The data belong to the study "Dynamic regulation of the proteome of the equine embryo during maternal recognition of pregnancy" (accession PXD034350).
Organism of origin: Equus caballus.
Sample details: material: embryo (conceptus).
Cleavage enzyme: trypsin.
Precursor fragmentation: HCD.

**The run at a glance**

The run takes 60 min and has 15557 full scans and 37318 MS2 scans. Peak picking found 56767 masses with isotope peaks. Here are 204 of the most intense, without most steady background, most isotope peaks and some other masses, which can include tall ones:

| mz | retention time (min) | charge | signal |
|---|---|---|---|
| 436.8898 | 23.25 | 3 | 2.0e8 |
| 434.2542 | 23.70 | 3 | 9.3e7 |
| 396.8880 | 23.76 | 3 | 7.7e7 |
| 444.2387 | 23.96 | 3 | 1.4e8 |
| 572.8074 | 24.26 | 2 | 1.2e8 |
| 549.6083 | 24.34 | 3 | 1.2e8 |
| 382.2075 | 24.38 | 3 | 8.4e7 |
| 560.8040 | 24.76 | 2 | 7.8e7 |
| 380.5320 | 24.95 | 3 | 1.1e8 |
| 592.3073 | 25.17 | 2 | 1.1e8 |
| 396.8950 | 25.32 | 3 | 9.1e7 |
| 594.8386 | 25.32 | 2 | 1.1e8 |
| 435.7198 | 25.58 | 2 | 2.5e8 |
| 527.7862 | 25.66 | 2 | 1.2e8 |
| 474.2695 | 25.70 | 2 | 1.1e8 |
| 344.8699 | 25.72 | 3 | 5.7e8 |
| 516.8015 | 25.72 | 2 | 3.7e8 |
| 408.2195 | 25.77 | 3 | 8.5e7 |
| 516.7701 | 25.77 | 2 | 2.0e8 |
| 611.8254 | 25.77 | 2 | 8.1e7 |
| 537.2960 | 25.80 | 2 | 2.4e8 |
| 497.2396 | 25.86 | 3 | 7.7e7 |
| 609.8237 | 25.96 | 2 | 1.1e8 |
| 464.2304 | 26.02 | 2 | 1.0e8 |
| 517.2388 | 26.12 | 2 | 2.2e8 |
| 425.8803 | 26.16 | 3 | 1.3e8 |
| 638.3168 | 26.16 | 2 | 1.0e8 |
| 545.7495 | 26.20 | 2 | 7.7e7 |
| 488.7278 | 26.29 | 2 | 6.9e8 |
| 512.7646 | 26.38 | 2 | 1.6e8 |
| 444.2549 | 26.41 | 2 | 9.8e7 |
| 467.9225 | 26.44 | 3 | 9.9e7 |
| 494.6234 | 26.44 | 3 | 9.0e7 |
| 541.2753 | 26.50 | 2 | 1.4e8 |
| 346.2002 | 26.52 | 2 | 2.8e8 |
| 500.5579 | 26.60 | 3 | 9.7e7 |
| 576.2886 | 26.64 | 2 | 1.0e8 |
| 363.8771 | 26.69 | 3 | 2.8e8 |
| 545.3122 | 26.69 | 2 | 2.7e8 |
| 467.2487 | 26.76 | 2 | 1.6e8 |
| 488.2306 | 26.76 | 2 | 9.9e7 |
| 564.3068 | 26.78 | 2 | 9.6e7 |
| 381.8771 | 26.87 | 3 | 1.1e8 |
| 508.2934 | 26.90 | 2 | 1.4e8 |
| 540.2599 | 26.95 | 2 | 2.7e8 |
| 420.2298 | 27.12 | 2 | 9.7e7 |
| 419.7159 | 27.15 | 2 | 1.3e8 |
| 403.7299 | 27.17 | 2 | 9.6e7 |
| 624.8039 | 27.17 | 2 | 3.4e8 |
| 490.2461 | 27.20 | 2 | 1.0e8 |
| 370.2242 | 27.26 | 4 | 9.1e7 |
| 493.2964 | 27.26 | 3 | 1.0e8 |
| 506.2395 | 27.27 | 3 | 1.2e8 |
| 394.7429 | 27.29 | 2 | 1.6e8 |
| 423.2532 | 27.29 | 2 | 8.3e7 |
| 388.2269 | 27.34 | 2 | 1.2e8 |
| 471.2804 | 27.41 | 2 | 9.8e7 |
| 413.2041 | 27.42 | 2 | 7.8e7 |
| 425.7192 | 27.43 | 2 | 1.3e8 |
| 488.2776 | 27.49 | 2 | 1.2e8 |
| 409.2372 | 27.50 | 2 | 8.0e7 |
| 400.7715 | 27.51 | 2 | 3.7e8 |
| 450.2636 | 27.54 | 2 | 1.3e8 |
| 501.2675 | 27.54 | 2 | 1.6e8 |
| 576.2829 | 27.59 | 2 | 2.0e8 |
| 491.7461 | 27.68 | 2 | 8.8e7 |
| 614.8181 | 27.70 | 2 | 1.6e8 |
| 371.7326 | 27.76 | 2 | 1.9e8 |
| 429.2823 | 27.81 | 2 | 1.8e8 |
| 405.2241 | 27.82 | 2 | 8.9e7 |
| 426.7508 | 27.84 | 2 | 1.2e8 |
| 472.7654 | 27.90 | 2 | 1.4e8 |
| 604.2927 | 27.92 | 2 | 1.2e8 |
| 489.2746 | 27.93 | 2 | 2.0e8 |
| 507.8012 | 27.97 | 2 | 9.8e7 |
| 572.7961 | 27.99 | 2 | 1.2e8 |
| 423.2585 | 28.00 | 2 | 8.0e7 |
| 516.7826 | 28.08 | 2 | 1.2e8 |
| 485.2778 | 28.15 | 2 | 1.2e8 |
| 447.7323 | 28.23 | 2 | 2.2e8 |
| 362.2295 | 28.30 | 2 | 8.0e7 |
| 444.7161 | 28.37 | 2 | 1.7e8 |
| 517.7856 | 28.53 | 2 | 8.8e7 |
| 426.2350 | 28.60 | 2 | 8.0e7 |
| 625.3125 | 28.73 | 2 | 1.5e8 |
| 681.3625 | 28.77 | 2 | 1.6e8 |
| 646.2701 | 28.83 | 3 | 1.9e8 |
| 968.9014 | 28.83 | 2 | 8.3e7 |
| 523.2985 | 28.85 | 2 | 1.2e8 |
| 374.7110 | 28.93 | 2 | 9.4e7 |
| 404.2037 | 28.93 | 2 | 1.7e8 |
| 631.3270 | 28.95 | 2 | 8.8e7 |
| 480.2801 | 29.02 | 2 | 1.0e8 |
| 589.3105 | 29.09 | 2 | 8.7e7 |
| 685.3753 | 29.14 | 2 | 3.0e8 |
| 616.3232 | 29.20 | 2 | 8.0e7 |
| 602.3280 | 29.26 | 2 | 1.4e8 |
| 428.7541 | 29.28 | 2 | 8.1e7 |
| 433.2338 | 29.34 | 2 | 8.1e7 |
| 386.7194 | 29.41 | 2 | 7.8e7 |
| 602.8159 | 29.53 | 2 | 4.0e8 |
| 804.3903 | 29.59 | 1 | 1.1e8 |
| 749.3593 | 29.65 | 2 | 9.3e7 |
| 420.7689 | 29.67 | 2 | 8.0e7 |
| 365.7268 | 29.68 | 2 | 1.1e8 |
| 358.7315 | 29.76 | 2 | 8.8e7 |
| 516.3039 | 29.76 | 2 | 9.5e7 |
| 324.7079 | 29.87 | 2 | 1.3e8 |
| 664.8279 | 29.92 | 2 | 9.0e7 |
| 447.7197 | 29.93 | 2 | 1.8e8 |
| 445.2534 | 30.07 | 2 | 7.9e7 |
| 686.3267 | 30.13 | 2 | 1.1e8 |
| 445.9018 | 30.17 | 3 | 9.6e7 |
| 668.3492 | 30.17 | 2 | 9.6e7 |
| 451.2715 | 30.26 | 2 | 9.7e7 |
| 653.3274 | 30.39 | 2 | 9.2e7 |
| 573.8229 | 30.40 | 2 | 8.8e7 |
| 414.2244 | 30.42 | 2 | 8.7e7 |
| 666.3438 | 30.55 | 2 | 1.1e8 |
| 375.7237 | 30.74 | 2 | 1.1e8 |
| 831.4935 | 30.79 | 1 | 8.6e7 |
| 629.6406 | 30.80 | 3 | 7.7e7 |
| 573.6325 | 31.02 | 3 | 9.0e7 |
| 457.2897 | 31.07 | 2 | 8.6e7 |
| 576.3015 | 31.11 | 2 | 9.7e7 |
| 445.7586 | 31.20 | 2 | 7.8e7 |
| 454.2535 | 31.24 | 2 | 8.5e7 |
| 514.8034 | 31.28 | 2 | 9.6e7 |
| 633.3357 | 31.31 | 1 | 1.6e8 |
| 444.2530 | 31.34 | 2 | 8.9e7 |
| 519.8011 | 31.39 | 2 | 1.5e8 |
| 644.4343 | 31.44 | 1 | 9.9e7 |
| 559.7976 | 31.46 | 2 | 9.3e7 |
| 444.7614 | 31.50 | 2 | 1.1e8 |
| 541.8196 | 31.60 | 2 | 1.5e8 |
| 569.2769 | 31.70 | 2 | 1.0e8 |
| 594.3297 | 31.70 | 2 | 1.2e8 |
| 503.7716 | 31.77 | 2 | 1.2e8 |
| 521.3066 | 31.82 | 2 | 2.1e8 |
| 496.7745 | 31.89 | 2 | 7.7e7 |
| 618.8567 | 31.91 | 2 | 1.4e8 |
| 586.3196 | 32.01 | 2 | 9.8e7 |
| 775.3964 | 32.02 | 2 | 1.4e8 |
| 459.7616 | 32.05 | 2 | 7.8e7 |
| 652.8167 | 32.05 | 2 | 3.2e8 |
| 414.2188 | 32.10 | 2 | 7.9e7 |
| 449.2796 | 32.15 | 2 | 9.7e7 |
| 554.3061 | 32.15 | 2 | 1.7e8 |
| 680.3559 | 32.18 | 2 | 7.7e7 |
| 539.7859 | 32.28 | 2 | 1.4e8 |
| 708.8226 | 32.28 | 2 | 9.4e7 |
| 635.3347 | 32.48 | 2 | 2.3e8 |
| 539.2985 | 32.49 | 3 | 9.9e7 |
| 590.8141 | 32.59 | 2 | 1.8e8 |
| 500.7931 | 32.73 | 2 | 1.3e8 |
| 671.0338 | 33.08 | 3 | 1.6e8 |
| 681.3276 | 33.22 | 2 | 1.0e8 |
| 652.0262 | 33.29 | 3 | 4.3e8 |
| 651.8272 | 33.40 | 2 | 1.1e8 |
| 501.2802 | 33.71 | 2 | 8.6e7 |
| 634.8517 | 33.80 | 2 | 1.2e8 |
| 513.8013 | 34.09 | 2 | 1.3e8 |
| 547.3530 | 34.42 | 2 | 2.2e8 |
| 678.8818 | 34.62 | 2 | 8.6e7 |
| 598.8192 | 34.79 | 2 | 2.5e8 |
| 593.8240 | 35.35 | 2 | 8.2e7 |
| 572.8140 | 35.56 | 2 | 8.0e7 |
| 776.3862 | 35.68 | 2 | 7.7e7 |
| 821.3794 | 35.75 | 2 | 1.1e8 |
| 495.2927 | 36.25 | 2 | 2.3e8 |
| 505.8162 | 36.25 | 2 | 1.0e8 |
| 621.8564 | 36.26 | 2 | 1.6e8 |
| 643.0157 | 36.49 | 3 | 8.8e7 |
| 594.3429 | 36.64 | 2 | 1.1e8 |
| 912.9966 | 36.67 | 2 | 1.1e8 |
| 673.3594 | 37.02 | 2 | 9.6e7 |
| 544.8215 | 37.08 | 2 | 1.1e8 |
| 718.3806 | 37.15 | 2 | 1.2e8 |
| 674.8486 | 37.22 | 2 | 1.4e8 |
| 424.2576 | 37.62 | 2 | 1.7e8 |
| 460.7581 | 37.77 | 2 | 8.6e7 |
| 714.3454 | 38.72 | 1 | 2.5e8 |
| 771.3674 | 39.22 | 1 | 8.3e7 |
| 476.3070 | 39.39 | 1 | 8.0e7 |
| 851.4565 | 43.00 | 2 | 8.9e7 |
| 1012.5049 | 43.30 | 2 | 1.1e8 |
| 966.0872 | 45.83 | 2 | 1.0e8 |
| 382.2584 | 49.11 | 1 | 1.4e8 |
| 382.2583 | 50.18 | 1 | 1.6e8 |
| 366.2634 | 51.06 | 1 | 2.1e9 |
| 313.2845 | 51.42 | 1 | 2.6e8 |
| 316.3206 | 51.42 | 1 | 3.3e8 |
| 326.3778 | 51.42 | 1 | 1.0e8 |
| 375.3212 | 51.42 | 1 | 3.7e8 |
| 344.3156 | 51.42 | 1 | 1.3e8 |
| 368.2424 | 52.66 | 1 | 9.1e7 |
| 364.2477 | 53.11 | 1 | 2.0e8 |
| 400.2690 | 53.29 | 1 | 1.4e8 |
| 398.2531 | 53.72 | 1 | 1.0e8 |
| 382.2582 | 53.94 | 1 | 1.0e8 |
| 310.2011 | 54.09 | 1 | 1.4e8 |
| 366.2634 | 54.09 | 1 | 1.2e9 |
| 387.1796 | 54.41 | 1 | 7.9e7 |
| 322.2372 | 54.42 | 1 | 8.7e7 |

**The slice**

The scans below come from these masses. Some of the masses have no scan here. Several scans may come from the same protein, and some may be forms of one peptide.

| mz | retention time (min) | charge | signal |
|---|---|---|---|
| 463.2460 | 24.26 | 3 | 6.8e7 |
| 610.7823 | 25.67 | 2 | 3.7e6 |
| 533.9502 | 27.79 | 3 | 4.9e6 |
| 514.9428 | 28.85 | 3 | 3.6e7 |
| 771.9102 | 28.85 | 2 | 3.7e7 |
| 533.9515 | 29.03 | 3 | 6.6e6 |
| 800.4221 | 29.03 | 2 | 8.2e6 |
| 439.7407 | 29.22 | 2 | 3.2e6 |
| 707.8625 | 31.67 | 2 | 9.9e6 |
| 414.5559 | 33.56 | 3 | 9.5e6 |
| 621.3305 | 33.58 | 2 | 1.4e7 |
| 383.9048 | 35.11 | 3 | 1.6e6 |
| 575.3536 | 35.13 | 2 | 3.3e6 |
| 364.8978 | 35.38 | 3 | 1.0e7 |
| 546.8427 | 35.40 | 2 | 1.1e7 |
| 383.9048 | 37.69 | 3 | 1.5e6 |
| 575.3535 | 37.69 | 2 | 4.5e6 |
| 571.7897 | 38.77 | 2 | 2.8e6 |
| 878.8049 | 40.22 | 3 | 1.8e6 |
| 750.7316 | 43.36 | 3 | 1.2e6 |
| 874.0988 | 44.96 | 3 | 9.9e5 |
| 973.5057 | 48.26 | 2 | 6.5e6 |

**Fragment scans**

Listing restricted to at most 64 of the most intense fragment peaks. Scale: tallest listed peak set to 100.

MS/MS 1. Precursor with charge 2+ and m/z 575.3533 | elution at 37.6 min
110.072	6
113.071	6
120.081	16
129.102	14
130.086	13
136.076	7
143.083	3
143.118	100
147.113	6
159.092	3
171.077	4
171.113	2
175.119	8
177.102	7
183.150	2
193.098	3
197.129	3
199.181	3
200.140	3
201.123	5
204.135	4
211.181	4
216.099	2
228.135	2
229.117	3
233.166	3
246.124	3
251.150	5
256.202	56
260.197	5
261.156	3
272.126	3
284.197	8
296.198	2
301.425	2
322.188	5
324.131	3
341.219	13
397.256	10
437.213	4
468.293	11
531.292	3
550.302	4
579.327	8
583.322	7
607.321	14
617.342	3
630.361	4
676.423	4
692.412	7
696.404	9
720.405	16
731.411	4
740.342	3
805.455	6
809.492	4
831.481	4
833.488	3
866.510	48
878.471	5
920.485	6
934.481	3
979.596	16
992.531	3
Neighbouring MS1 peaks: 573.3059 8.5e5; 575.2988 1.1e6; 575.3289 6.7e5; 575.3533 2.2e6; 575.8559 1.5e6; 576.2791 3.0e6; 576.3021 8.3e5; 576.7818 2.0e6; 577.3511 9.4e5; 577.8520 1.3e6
Peptide: [Carbamidomethyl]-ILGLLDAHLK [highly likely, 90%]
Protein: Elongation factor 1-gamma (EEF1G, A2Q127)
Fragment annotation: 147.113 [y1], 260.197 [y2], 397.256 [y3], 468.293 [y4], 583.322 [y5], 696.404 [y6], 809.492 [y7], 866.510 [y8], 979.596 [y9], 171.113 [b1], 284.197 [b2], 341.219 [b3], 129.102 [y1-H2O], 130.086 [y1-NH3], 143.118 [a1], 256.202 [a2], 201.123 [internal LD-CO], 229.117 [internal LD], 251.150 [internal HL], 322.188 [internal AHL], 324.131 [internal DAH], 437.213 [internal LDAH], 110.072 [immonium H]

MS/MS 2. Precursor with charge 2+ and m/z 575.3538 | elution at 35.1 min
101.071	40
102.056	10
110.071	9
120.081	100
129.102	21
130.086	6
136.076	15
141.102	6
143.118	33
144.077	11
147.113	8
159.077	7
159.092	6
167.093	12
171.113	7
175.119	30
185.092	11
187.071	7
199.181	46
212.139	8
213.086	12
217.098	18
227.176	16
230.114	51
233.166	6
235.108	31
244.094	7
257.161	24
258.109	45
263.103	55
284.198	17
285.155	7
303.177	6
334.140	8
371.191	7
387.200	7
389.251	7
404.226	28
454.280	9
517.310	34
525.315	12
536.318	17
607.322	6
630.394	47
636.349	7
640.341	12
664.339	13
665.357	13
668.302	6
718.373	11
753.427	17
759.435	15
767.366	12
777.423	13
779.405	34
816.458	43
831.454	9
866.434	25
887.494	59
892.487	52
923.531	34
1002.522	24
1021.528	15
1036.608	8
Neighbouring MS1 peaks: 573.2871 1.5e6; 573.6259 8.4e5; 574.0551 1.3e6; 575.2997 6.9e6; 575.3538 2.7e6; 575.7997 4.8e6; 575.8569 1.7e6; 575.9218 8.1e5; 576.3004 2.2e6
Peptide: ILGLLDAH[Carbamidomethyl]LK [more likely than not, 75%]
Protein: Elongation factor 1-gamma (EEF1G, A2Q127), if the peptide is right
Fragment annotation: 147.113 [y1], 454.280 [y3], 525.315 [y4], 640.341 [y5], 753.427 [y6], 923.531 [y8], 1036.608 [y9], 227.176 [b2], 284.198 [b3], 129.102 [y1-H2O], 130.086 [y1-NH3], 199.181 [a2], 110.071 [immonium H]

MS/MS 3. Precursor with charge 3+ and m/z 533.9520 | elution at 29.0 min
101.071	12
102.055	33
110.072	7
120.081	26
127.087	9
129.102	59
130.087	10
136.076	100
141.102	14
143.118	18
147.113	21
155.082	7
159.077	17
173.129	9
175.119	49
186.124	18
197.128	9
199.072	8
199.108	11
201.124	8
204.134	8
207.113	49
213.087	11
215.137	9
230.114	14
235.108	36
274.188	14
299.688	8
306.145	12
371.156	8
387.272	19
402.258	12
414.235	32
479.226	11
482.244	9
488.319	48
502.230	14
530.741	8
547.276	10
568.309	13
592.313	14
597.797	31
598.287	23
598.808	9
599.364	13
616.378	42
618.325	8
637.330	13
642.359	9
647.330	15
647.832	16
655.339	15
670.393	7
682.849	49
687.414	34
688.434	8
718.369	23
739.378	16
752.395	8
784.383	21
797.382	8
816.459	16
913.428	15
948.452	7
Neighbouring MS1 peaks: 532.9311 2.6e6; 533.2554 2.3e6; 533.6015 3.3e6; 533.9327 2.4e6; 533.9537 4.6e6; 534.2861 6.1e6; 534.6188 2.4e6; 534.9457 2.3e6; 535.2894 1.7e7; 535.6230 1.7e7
Peptide: KLD[Carbamidomethyl]PGSEEAQTLVR [about even, 50%]; alternatively [Carbamidomethyl]-KLDPGSEEAQTLVR [less likely, 30%]; alternatively K[Carbamidomethyl]LDPGSEEAQTLVR [less likely, 10%]
Protein: Elongation factor 1-gamma (EEF1G, A2Q127)
Fragment annotation (first sequence): 175.119 [y1], 274.188 [y2], 387.272 [y3], 488.319 [y4], 616.378 [y5], 687.414 [y6], 816.459 [y7], 414.235 [b3], 568.309 [b5], 655.339 [b6], 784.383 [b7], 913.428 [b8], 299.688 [y5-H2O^2], 670.393 [y6-NH3], 199.108 [b3-NH3^2], 637.330 [b6-H2O], 598.287 [b11-H2O^2], 371.156 [internal PGSE], 101.071 [immonium Q], 102.055 [immonium E]

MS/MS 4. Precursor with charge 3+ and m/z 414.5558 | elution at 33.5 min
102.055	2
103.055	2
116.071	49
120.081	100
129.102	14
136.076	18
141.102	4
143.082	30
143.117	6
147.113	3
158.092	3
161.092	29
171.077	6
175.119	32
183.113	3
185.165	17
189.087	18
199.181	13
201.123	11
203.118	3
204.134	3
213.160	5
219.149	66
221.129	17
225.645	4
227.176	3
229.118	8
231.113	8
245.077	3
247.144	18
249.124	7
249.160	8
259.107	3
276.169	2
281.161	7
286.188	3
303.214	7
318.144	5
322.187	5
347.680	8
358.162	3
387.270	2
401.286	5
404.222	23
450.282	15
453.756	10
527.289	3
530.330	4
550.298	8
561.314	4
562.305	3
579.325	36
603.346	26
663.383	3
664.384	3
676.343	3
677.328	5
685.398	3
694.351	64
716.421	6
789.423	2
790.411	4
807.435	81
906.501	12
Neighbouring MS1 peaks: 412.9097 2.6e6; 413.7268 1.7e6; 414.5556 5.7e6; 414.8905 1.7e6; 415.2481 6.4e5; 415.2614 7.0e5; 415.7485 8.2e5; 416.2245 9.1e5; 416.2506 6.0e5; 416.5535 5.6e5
Peptide: STFVLDEFKR [almost certain, 99%]
Protein: Elongation factor 1-gamma (EEF1G, A2Q127)
Fragment annotation: 175.119 [y1], 303.214 [y2], 450.282 [y3], 225.645 [y3^2], 579.325 [y4], 694.351 [y5], 347.680 [y5^2], 807.435 [y6], 404.222 [y6^2], 906.501 [y7], 453.756 [y7^2], 527.289 [y8^2], 189.087 [b2], 158.092 [y1-NH3], 286.188 [y2-NH3], 561.314 [y4-H2O], 281.161 [y4-H2O^2], 676.343 [y5-H2O], 677.328 [y5-NH3], 789.423 [y6-H2O], 790.411 [y6-NH3], 171.077 [b2-H2O], 318.144 [b3-H2O], 161.092 [a2], 185.165 [internal VL-CO], 201.123 [internal LD-CO], 213.160 [internal VL], 219.149 [internal FV-CO], 221.129 [internal TF-CO], 229.118 [internal LD], 231.113 [internal TF-H2O], 245.077 [internal DE], 247.144 [internal FV], 249.124 [internal TF], 276.169 [internal FK], 358.162 [internal LDE], 102.055 [immonium E], 120.081 [immonium F]

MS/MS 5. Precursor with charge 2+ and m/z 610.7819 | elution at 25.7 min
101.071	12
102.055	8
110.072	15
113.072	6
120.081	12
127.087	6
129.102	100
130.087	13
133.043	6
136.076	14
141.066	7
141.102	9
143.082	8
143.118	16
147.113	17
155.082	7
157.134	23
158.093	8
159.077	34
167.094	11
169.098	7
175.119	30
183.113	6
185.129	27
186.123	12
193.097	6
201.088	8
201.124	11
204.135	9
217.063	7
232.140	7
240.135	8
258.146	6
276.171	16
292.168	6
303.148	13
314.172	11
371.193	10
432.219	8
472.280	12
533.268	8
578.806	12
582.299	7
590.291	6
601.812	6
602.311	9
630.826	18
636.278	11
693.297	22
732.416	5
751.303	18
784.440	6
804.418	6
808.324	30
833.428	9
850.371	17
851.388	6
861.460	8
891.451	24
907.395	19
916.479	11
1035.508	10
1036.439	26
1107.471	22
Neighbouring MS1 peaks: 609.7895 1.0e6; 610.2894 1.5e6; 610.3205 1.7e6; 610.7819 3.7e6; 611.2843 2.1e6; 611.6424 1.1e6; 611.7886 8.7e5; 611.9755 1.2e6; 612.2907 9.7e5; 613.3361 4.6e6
Peptide: IAEVDC[Carbamidomethyl]TAE[Carbamidomethyl]R [more likely than not, 70%]
Protein: Thioredoxin domain-containing protein 5 (TXNDC5, F7CZH3), if the peptide is right
Fragment annotation: 175.119 [y1], 432.219 [y3], 533.268 [y4], 693.297 [y5], 808.324 [y6], 907.395 [y7], 1036.439 [y8], 1107.471 [y9], 185.129 [b2], 314.172 [b3], 158.093 [y1-NH3], 157.134 [a2], 102.055 [immonium E], 133.043 [immonium C(cam)]

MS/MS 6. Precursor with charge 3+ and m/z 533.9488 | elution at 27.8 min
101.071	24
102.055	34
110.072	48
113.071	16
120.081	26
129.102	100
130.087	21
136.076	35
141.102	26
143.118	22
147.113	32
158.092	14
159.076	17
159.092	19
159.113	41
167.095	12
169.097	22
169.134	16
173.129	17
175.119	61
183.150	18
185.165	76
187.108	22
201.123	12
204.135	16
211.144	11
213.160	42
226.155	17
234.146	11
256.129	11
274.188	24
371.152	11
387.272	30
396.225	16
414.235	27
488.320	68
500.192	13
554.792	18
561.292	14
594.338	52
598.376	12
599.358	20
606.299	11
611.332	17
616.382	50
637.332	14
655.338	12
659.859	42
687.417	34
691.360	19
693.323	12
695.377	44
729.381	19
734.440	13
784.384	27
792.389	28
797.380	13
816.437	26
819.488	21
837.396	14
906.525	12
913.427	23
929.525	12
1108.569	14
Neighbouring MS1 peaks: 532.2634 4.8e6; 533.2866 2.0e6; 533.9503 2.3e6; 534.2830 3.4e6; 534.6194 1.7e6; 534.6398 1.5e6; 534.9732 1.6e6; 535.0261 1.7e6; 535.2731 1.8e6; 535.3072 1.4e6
Peptide: KLD[Carbamidomethyl]PGSEEAQTLVR [more likely than not, 65%]; alternatively [Carbamidomethyl]-KLDPGSEEAQTLVR [less likely, 10%]
Protein: Elongation factor 1-gamma (EEF1G, A2Q127), if the peptide is right
Fragment annotation (first sequence): 175.119 [y1], 274.188 [y2], 387.272 [y3], 488.320 [y4], 616.382 [y5], 687.417 [y6], 414.235 [b3], 655.338 [b6], 784.384 [b7], 913.427 [b8], 158.092 [y1-NH3], 599.358 [y5-NH3], 396.225 [b3-H2O], 637.332 [b6-H2O], 101.071 [immonium Q], 102.055 [immonium E]

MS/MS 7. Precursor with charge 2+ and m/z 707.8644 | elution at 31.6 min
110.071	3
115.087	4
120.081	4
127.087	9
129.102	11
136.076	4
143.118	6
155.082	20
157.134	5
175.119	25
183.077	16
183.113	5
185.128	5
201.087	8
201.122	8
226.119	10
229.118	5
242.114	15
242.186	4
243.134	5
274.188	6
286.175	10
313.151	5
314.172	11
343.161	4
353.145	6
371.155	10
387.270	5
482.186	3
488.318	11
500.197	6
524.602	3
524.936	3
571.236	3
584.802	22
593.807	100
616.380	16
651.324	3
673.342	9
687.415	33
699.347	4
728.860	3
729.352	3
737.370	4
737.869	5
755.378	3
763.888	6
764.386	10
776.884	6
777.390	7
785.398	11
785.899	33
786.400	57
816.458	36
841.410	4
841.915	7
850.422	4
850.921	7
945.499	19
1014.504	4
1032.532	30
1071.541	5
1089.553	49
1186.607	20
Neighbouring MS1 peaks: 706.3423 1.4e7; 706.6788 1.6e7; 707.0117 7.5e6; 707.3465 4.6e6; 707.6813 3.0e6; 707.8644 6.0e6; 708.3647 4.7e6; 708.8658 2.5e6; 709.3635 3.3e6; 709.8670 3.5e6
Peptide: LDPGSEEAQTLVR [almost certain, 99%]
Protein: Elongation factor 1-gamma (EEF1G, A2Q127)
Fragment annotation: 175.119 [y1], 274.188 [y2], 387.270 [y3], 488.318 [y4], 616.380 [y5], 687.415 [y6], 816.458 [y7], 945.499 [y8], 1032.532 [y9], 1089.553 [y10], 1186.607 [y11], 593.807 [y11^2], 651.324 [y12^2], 229.118 [b2], 1071.541 [y10-H2O], 584.802 [y11-H2O^2], 201.122 [a2], 699.347 [prec-NH3^2], 127.087 [internal PG-CO], 155.082 [internal PG], 183.077 [internal EA-H2O], 201.087 [internal EA], 242.114 [internal PGS], 371.155 [internal PGSE], 500.197 [internal PGSEE], 571.236 [internal PGSEEA]

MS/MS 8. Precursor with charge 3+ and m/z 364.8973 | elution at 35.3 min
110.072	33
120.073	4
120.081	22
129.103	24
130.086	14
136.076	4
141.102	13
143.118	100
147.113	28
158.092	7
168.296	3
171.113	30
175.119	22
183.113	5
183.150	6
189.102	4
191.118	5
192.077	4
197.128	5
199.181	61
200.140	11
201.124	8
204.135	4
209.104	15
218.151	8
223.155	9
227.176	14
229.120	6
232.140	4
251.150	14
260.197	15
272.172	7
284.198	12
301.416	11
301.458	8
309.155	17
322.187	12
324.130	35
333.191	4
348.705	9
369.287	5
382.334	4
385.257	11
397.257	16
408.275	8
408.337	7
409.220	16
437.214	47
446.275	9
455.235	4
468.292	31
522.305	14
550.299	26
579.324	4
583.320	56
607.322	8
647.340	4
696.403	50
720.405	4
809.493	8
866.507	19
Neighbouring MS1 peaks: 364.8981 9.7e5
Relative to scan 1, the neutral mass is about 57.02 Da lighter. Shared peaks include that scan's y1, y2, y3, y4, y5, y6, y7 and y8. Moved by the same mass: that scan's b2 to 227.176, b3 to 284.198.
Peptide: ILGLLDAHLK [almost certain, 99%]
Protein: Elongation factor 1-gamma (EEF1G, A2Q127)
Fragment annotation: 147.113 [y1], 260.197 [y2], 397.257 [y3], 468.292 [y4], 583.320 [y5], 696.403 [y6], 348.705 [y6^2], 809.493 [y7], 866.507 [y8], 227.176 [b2], 284.198 [b3], 129.103 [y1-H2O], 130.086 [y1-NH3], 199.181 [a2], 322.187 [internal AHL], 324.130 [internal DAH], 437.214 [internal LDAH], 110.072 [immonium H]

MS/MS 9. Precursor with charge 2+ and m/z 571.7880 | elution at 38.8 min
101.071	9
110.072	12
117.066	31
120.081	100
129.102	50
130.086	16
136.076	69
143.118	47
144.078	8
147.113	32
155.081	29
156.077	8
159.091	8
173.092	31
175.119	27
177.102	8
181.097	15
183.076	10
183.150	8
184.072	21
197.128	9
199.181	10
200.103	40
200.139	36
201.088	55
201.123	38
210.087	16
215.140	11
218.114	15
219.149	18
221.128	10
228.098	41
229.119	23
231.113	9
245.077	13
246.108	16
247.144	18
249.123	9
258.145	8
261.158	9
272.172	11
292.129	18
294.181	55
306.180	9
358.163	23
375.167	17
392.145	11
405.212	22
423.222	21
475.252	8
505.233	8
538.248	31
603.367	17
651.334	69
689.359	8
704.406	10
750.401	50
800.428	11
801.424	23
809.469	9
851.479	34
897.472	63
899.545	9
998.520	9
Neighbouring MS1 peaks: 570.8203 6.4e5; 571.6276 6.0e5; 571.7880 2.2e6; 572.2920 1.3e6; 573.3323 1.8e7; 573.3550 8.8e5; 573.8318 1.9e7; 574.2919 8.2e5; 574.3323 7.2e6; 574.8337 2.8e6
Peptide: [Carbamidomethyl]-STFVLDEFK [highly likely, 85%]
Protein: Elongation factor 1-gamma (EEF1G, A2Q127)
Fragment annotation: 147.113 [y1], 294.181 [y2], 423.222 [y3], 538.248 [y4], 651.334 [y5], 750.401 [y6], 897.472 [y7], 998.520 [y8], 246.108 [b2], 129.102 [y1-H2O], 130.086 [y1-NH3], 405.212 [y3-H2O], 228.098 [b2-H2O], 375.167 [b3-H2O], 117.066 [a1], 218.114 [a2], 358.163 [internal LDE], 392.145 [internal DEF], 475.252 [internal FVLD], 505.233 [internal LDEF], 120.081 [immonium F]

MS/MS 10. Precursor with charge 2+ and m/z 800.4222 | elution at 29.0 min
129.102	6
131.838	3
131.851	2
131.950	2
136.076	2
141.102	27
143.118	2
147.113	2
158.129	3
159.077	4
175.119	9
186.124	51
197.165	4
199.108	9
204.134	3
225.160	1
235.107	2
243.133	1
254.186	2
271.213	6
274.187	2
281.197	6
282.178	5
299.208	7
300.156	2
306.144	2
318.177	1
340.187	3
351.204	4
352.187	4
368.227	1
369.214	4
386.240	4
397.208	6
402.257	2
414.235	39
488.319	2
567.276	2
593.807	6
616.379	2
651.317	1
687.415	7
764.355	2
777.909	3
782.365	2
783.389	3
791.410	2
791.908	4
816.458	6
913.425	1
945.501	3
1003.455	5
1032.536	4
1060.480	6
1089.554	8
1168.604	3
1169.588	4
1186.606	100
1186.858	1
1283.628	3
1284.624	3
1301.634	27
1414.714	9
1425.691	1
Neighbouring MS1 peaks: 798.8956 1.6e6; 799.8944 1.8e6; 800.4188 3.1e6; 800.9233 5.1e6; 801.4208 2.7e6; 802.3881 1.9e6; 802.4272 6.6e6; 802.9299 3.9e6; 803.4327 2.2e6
Against scan 7, the neutral mass is about 185.12 Da heavier. Shared peaks include that scan's y6, y7, y8, y9, y10, y11, y11^2 and y12^2. Shifted by that mass: that scan's b2 to 414.235 (b3 here).
Peptide: [Carbamidomethyl]-KLDPGSEEAQTLVR [highly likely, 85%]; alternatively K[Carbamidomethyl]LDPGSEEAQTLVR [less likely, 5%]
Protein: Elongation factor 1-gamma (EEF1G, A2Q127)
Fragment annotation (first sequence): 175.119 [y1], 274.187 [y2], 488.319 [y4], 616.379 [y5], 687.415 [y6], 816.458 [y7], 945.501 [y8], 1032.536 [y9], 1089.554 [y10], 1186.606 [y11], 593.807 [y11^2], 1301.634 [y12], 651.317 [y12^2], 1414.714 [y13], 186.124 [b1], 299.208 [b2], 414.235 [b3], 913.425 [b8], 1168.604 [y11-H2O], 1169.588 [y11-NH3], 1283.628 [y12-H2O], 281.197 [b2-H2O], 282.178 [b2-NH3], 397.208 [b3-NH3], 158.129 [a1], 271.213 [a2], 386.240 [a3], 791.410 [prec-H2O^2], 791.908 [prec-NH3^2], 1284.624 [y12-H2O+i]

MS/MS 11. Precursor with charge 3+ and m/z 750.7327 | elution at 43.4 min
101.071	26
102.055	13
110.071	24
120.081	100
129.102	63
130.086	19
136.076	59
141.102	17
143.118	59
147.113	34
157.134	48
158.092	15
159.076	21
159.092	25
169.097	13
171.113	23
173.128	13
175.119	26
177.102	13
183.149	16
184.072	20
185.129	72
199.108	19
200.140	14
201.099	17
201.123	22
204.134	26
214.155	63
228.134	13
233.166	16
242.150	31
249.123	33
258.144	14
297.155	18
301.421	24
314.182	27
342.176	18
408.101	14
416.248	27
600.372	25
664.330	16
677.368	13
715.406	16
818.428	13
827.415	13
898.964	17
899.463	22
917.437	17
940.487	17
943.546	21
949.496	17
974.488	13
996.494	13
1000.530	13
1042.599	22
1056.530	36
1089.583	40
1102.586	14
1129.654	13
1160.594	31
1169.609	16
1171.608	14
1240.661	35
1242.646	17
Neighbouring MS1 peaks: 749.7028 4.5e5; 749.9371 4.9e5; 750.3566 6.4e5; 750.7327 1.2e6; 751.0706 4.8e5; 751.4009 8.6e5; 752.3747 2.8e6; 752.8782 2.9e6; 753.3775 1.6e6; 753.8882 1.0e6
Peptide: ALAPTWEQLALGLEH[Carbamidomethyl]SETVK [less likely, 15%]; alternatively ALAPTWEQLALGLE[Carbamidomethyl]HSETVK [less likely, 10%]; alternatively ALAPTWEQLALGLEHSE[Carbamidomethyl]TVK [less likely, 10%]
Protein: Thioredoxin domain-containing protein 5 (TXNDC5, F7CZH3), if the peptide is right
Fragment annotation (first sequence): 147.113 [y1], 1056.530 [y9], 1169.609 [y10], 1240.661 [y11], 677.368 [y12^2], 898.964 [y15^2], 949.496 [y16^2], 185.129 [b2], 129.102 [y1-H2O], 130.086 [y1-NH3], 940.487 [y16-H2O^2], 157.134 [a2], 242.150 [internal ALG], 101.071 [immonium Q], 102.055 [immonium E], 110.071 [immonium H], 159.092 [immonium W], 899.463 [y15^2+i]

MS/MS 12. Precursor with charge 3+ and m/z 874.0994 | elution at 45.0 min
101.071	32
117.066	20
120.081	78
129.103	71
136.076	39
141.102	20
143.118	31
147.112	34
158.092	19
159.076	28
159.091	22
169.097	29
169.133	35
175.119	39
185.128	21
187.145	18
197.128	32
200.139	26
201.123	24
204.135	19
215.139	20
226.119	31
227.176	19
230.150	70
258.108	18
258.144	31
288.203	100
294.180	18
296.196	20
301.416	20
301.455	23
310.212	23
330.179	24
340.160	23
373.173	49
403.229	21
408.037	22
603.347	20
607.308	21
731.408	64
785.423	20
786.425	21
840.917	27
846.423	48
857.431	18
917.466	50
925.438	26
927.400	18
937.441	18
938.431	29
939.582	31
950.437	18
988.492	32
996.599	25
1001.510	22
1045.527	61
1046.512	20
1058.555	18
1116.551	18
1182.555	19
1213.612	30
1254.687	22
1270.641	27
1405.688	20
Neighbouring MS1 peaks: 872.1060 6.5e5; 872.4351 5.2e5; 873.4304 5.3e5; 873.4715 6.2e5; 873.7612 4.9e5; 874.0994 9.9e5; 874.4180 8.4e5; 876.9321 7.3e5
Peptide: FSLFSLGGEPGGGAAGPAGAADGATVDLR selected as M+2 [highly likely, 90%]
Protein: Golgi-resident adenosine 3',5'-bisphosphate 3'-phosphatase (BPNT2, A0A3Q2LNT2)
Fragment annotation: 175.119 [y1], 288.203 [y2], 403.229 [y3], 603.347 [y5], 731.408 [y7], 846.423 [y8], 917.466 [y9], 988.492 [y10], 1045.527 [y11], 1116.551 [y12], 1213.612 [y13], 607.308 [y13^2], 1270.641 [y14], 840.917 [y20^2], 1405.688 [b16], 158.092 [y1-NH3], 925.438 [y22-NH3^2], 330.179 [b3-H2O], 226.119 [internal AGP], 258.108 [internal AAD], 258.144 [internal SLG], 340.160 [internal PGGGA], 120.081 [immonium F]

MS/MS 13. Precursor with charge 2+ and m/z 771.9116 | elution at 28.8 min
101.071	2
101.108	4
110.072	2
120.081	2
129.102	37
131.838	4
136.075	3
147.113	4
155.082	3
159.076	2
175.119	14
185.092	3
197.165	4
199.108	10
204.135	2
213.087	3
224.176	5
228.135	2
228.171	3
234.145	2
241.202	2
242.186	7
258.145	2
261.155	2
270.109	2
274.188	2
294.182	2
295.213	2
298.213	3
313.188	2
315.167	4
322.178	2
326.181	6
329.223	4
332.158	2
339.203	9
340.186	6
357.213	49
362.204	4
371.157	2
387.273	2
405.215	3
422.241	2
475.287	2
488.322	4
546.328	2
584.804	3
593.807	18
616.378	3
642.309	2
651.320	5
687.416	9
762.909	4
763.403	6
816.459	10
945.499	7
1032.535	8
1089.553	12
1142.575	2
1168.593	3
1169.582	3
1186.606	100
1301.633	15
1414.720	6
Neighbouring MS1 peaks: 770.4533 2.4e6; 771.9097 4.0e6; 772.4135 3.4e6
Relative to scan 10, this peptide measures about 57.02 Da lighter. Recurring here: scan 10's y8, y9, y10, y11, y11^2, y12, y12^2 and y13. Shifted by that mass: that scan's b2 to 242.186, b3 to 357.213.
Peptide: KLDPGSEEAQTLVR [almost certain, 99%]
Protein: Elongation factor 1-gamma (EEF1G, A2Q127)
Fragment annotation: 175.119 [y1], 274.188 [y2], 387.273 [y3], 488.322 [y4], 616.378 [y5], 687.416 [y6], 816.459 [y7], 945.499 [y8], 1032.535 [y9], 1089.553 [y10], 1186.606 [y11], 593.807 [y11^2], 1301.633 [y12], 651.320 [y12^2], 1414.720 [y13], 242.186 [b2], 357.213 [b3], 1168.593 [y11-H2O], 1169.582 [y11-NH3], 584.804 [y11-H2O^2], 642.309 [y12-H2O^2], 224.176 [b2-H2O], 339.203 [b3-H2O], 340.186 [b3-NH3], 101.108 [a1], 329.223 [a3], 762.909 [prec-H2O^2], 763.403 [prec-NH3^2], 155.082 [internal PG], 185.092 [internal DP-CO], 213.087 [internal DP], 270.109 [internal DPG], 371.157 [internal PGSE], 101.071 [immonium Q]

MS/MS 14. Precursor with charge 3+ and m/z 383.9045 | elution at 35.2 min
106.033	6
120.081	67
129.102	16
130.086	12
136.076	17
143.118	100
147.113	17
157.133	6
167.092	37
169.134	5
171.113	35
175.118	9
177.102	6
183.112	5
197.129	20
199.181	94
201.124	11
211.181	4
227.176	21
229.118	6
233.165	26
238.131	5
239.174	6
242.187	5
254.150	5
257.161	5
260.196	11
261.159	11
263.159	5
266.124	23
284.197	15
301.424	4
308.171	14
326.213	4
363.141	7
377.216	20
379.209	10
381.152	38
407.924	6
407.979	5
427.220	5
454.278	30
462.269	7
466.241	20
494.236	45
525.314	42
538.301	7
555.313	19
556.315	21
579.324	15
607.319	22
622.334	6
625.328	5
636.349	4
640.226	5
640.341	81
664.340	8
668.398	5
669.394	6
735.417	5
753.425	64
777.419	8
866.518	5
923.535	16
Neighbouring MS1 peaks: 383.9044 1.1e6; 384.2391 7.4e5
Against scan 8, the neutral mass is about 57.02 Da heavier. Recurring here: that scan's b2, b3, y1 and y2. Moved by the same mass, divided by the ion's charge: that scan's y3 to 454.278, y4 to 525.314, y5 to 640.341, y6 to 753.425, y6^2 to 377.216.
Peptide: ILGLLDAH[Carbamidomethyl]LK [highly likely, 90%]
Protein: Elongation factor 1-gamma (EEF1G, A2Q127)
Fragment annotation: 147.113 [y1], 260.196 [y2], 454.278 [y3], 525.314 [y4], 263.159 [y4^2], 640.341 [y5], 753.425 [y6], 377.216 [y6^2], 866.518 [y7], 923.535 [y8], 462.269 [y8^2], 227.176 [b2], 284.197 [b3], 129.102 [y1-H2O], 130.086 [y1-NH3], 242.187 [y2-H2O], 622.334 [y5-H2O], 735.417 [y6-H2O], 199.181 [a2], 379.209 [internal AH[Carbamidomethyl]L], 381.152 [internal DAH[Carbamidomethyl]], 494.236 [internal LDAH[Carbamidomethyl]]

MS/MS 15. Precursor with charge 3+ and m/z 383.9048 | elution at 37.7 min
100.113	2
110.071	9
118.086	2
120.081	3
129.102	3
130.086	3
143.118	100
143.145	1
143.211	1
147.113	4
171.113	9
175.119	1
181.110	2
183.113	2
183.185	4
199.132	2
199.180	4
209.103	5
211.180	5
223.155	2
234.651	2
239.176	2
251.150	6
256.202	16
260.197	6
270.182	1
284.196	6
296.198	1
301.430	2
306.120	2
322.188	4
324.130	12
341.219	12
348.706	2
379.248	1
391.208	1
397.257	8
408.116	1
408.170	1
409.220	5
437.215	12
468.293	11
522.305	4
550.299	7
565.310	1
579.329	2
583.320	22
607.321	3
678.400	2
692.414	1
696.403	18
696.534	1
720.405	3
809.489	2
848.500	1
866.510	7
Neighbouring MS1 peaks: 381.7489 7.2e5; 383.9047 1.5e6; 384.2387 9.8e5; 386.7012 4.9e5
Same neutral mass as scan 1, at another charge and at about the same time. The peaks in common include that scan's y1, y2, y3, y4, y5, y6, y7 and y8.
Peptide: [Carbamidomethyl]-ILGLLDAHLK [highly likely, 85%]
Protein: Elongation factor 1-gamma (EEF1G, A2Q127)
Fragment annotation: 147.113 [y1], 260.197 [y2], 397.257 [y3], 199.132 [y3^2], 468.293 [y4], 234.651 [y4^2], 583.320 [y5], 696.403 [y6], 348.706 [y6^2], 809.489 [y7], 866.510 [y8], 171.113 [b1], 284.196 [b2], 341.219 [b3], 129.102 [y1-H2O], 130.086 [y1-NH3], 379.248 [y3-H2O], 565.310 [y5-H2O], 678.400 [y6-H2O], 848.500 [y8-H2O], 143.118 [a1], 256.202 [a2], 181.110 [internal AH-CO], 209.103 [internal AH], 223.155 [internal HL-CO], 251.150 [internal HL], 322.188 [internal AHL], 324.130 [internal DAH], 437.215 [internal LDAH], 110.071 [immonium H]

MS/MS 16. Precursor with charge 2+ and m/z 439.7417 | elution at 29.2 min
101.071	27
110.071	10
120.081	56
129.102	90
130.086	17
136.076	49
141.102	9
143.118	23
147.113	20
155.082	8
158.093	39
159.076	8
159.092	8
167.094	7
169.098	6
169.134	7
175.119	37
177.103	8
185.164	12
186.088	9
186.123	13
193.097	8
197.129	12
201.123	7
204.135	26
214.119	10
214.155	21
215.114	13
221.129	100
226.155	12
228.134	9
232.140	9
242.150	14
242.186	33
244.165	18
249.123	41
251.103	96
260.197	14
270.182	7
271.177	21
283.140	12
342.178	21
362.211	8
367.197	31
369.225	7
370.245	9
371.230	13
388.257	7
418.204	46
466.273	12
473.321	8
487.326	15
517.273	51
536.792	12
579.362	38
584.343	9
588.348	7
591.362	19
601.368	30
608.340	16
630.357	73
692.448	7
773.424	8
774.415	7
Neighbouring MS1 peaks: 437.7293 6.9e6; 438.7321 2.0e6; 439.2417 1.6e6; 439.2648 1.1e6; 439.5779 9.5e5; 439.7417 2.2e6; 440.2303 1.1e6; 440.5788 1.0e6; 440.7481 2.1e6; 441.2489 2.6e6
Peptide: TFLVGE[Carbamidomethyl]R [about even, 50%]
Protein: Elongation factor 1-gamma (EEF1G, A2Q127), if the peptide is right
Fragment annotation: 175.119 [y1], 418.204 [y3], 517.273 [y4], 630.357 [y5], 249.123 [b2], 362.211 [b3], 158.093 [y1-NH3], 221.129 [a2], 270.182 [internal LVG], 120.081 [immonium F]

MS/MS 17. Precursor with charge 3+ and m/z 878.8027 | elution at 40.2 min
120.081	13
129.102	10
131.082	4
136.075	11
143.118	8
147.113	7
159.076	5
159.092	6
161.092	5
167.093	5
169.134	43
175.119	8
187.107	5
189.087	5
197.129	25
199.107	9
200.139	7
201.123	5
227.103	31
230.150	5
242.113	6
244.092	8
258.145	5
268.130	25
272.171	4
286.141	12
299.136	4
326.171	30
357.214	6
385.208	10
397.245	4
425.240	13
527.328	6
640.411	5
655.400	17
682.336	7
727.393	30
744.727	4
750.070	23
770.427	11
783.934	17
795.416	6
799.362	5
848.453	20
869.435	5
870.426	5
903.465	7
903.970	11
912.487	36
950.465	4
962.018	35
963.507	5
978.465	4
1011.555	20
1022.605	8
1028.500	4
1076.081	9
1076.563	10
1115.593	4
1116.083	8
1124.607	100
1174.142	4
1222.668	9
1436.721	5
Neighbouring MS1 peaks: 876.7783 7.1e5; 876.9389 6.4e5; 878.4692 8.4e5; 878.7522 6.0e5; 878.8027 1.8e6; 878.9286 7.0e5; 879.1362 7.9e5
Peptide: STPVPEVVQELPLTSAVDDVRQPR selected as M+2 [almost certain, 99%]
Protein: Occludin (OCLN, F6Y0W1)
Fragment annotation: 175.119 [y1], 272.171 [y2], 655.400 [y5], 770.427 [y6], 727.393 [y13^2], 783.934 [y14^2], 848.453 [y15^2], 912.487 [y16^2], 962.018 [y17^2], 1011.555 [y18^2], 1076.081 [y19^2], 1124.607 [y20^2], 1174.142 [y21^2], 1222.668 [y22^2], 189.087 [b2], 286.141 [b3], 385.208 [b4], 903.970 [y16-NH3^2], 1115.593 [y20-H2O^2], 1116.083 [y20-NH3^2], 268.130 [b3-H2O], 161.092 [a2], 258.145 [a3], 357.214 [a4], 131.082 [internal SA-CO], 159.076 [internal SA], 169.134 [internal PV-CO], 197.129 [internal PV], 199.107 [internal TP], 227.103 [internal PE], 326.171 [internal VPE], 425.240 [internal VPEV]

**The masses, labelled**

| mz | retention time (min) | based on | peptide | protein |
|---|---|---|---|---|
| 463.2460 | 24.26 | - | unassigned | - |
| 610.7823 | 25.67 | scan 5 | IAEVDC[Carbamidomethyl]TAE[Carbamidomethyl]R (uncertain) | TXNDC5, if the peptide is right |
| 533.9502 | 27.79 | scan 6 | KLD[Carbamidomethyl]PGSEEAQTLVR (uncertain) | EEF1G, if the peptide is right |
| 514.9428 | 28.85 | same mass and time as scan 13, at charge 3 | KLDPGSEEAQTLVR | EEF1G |
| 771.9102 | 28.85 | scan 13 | KLDPGSEEAQTLVR | EEF1G |
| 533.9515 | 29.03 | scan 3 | KLD[Carbamidomethyl]PGSEEAQTLVR (site uncertain) | EEF1G |
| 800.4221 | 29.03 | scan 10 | [Carbamidomethyl]-KLDPGSEEAQTLVR (site uncertain) | EEF1G |
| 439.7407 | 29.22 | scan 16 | TFLVGE[Carbamidomethyl]R (uncertain) | EEF1G, if the peptide is right |
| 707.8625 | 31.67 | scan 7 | LDPGSEEAQTLVR | EEF1G |
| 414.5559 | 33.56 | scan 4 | STFVLDEFKR | EEF1G |
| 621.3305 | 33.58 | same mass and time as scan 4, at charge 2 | STFVLDEFKR | EEF1G |
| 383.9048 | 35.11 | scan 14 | ILGLLDAH[Carbamidomethyl]LK | EEF1G |
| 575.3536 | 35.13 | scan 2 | ILGLLDAH[Carbamidomethyl]LK (uncertain) | EEF1G, if the peptide is right |
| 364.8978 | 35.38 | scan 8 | ILGLLDAHLK | EEF1G |
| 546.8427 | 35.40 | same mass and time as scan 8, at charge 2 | ILGLLDAHLK | EEF1G |
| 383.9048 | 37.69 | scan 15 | [Carbamidomethyl]-ILGLLDAHLK | EEF1G |
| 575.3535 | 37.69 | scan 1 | [Carbamidomethyl]-ILGLLDAHLK | EEF1G |
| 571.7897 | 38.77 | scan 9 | [Carbamidomethyl]-STFVLDEFK | EEF1G |
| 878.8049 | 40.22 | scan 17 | STPVPEVVQELPLTSAVDDVRQPR selected as M+2 | OCLN |
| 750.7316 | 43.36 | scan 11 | ALAPTWEQLALGLEH[Carbamidomethyl]SETVK (only a guess) | TXNDC5, if the peptide is right |
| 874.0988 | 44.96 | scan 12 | FSLFSLGGEPGGGAAGPAGAADGATVDLR selected as M+2 | BPNT2 |
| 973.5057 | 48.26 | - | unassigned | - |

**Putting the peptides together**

- Scans 1, 3, 4, 7, 8, 9, 10, 13, 14 and 15: 5 peptides of Elongation factor 1-gamma (EEF1G, A2Q127). These scans cover residues 138-147, 286-295 and 401-414 of its 437 residues. Scans 2, 6 and 16 may belong here too.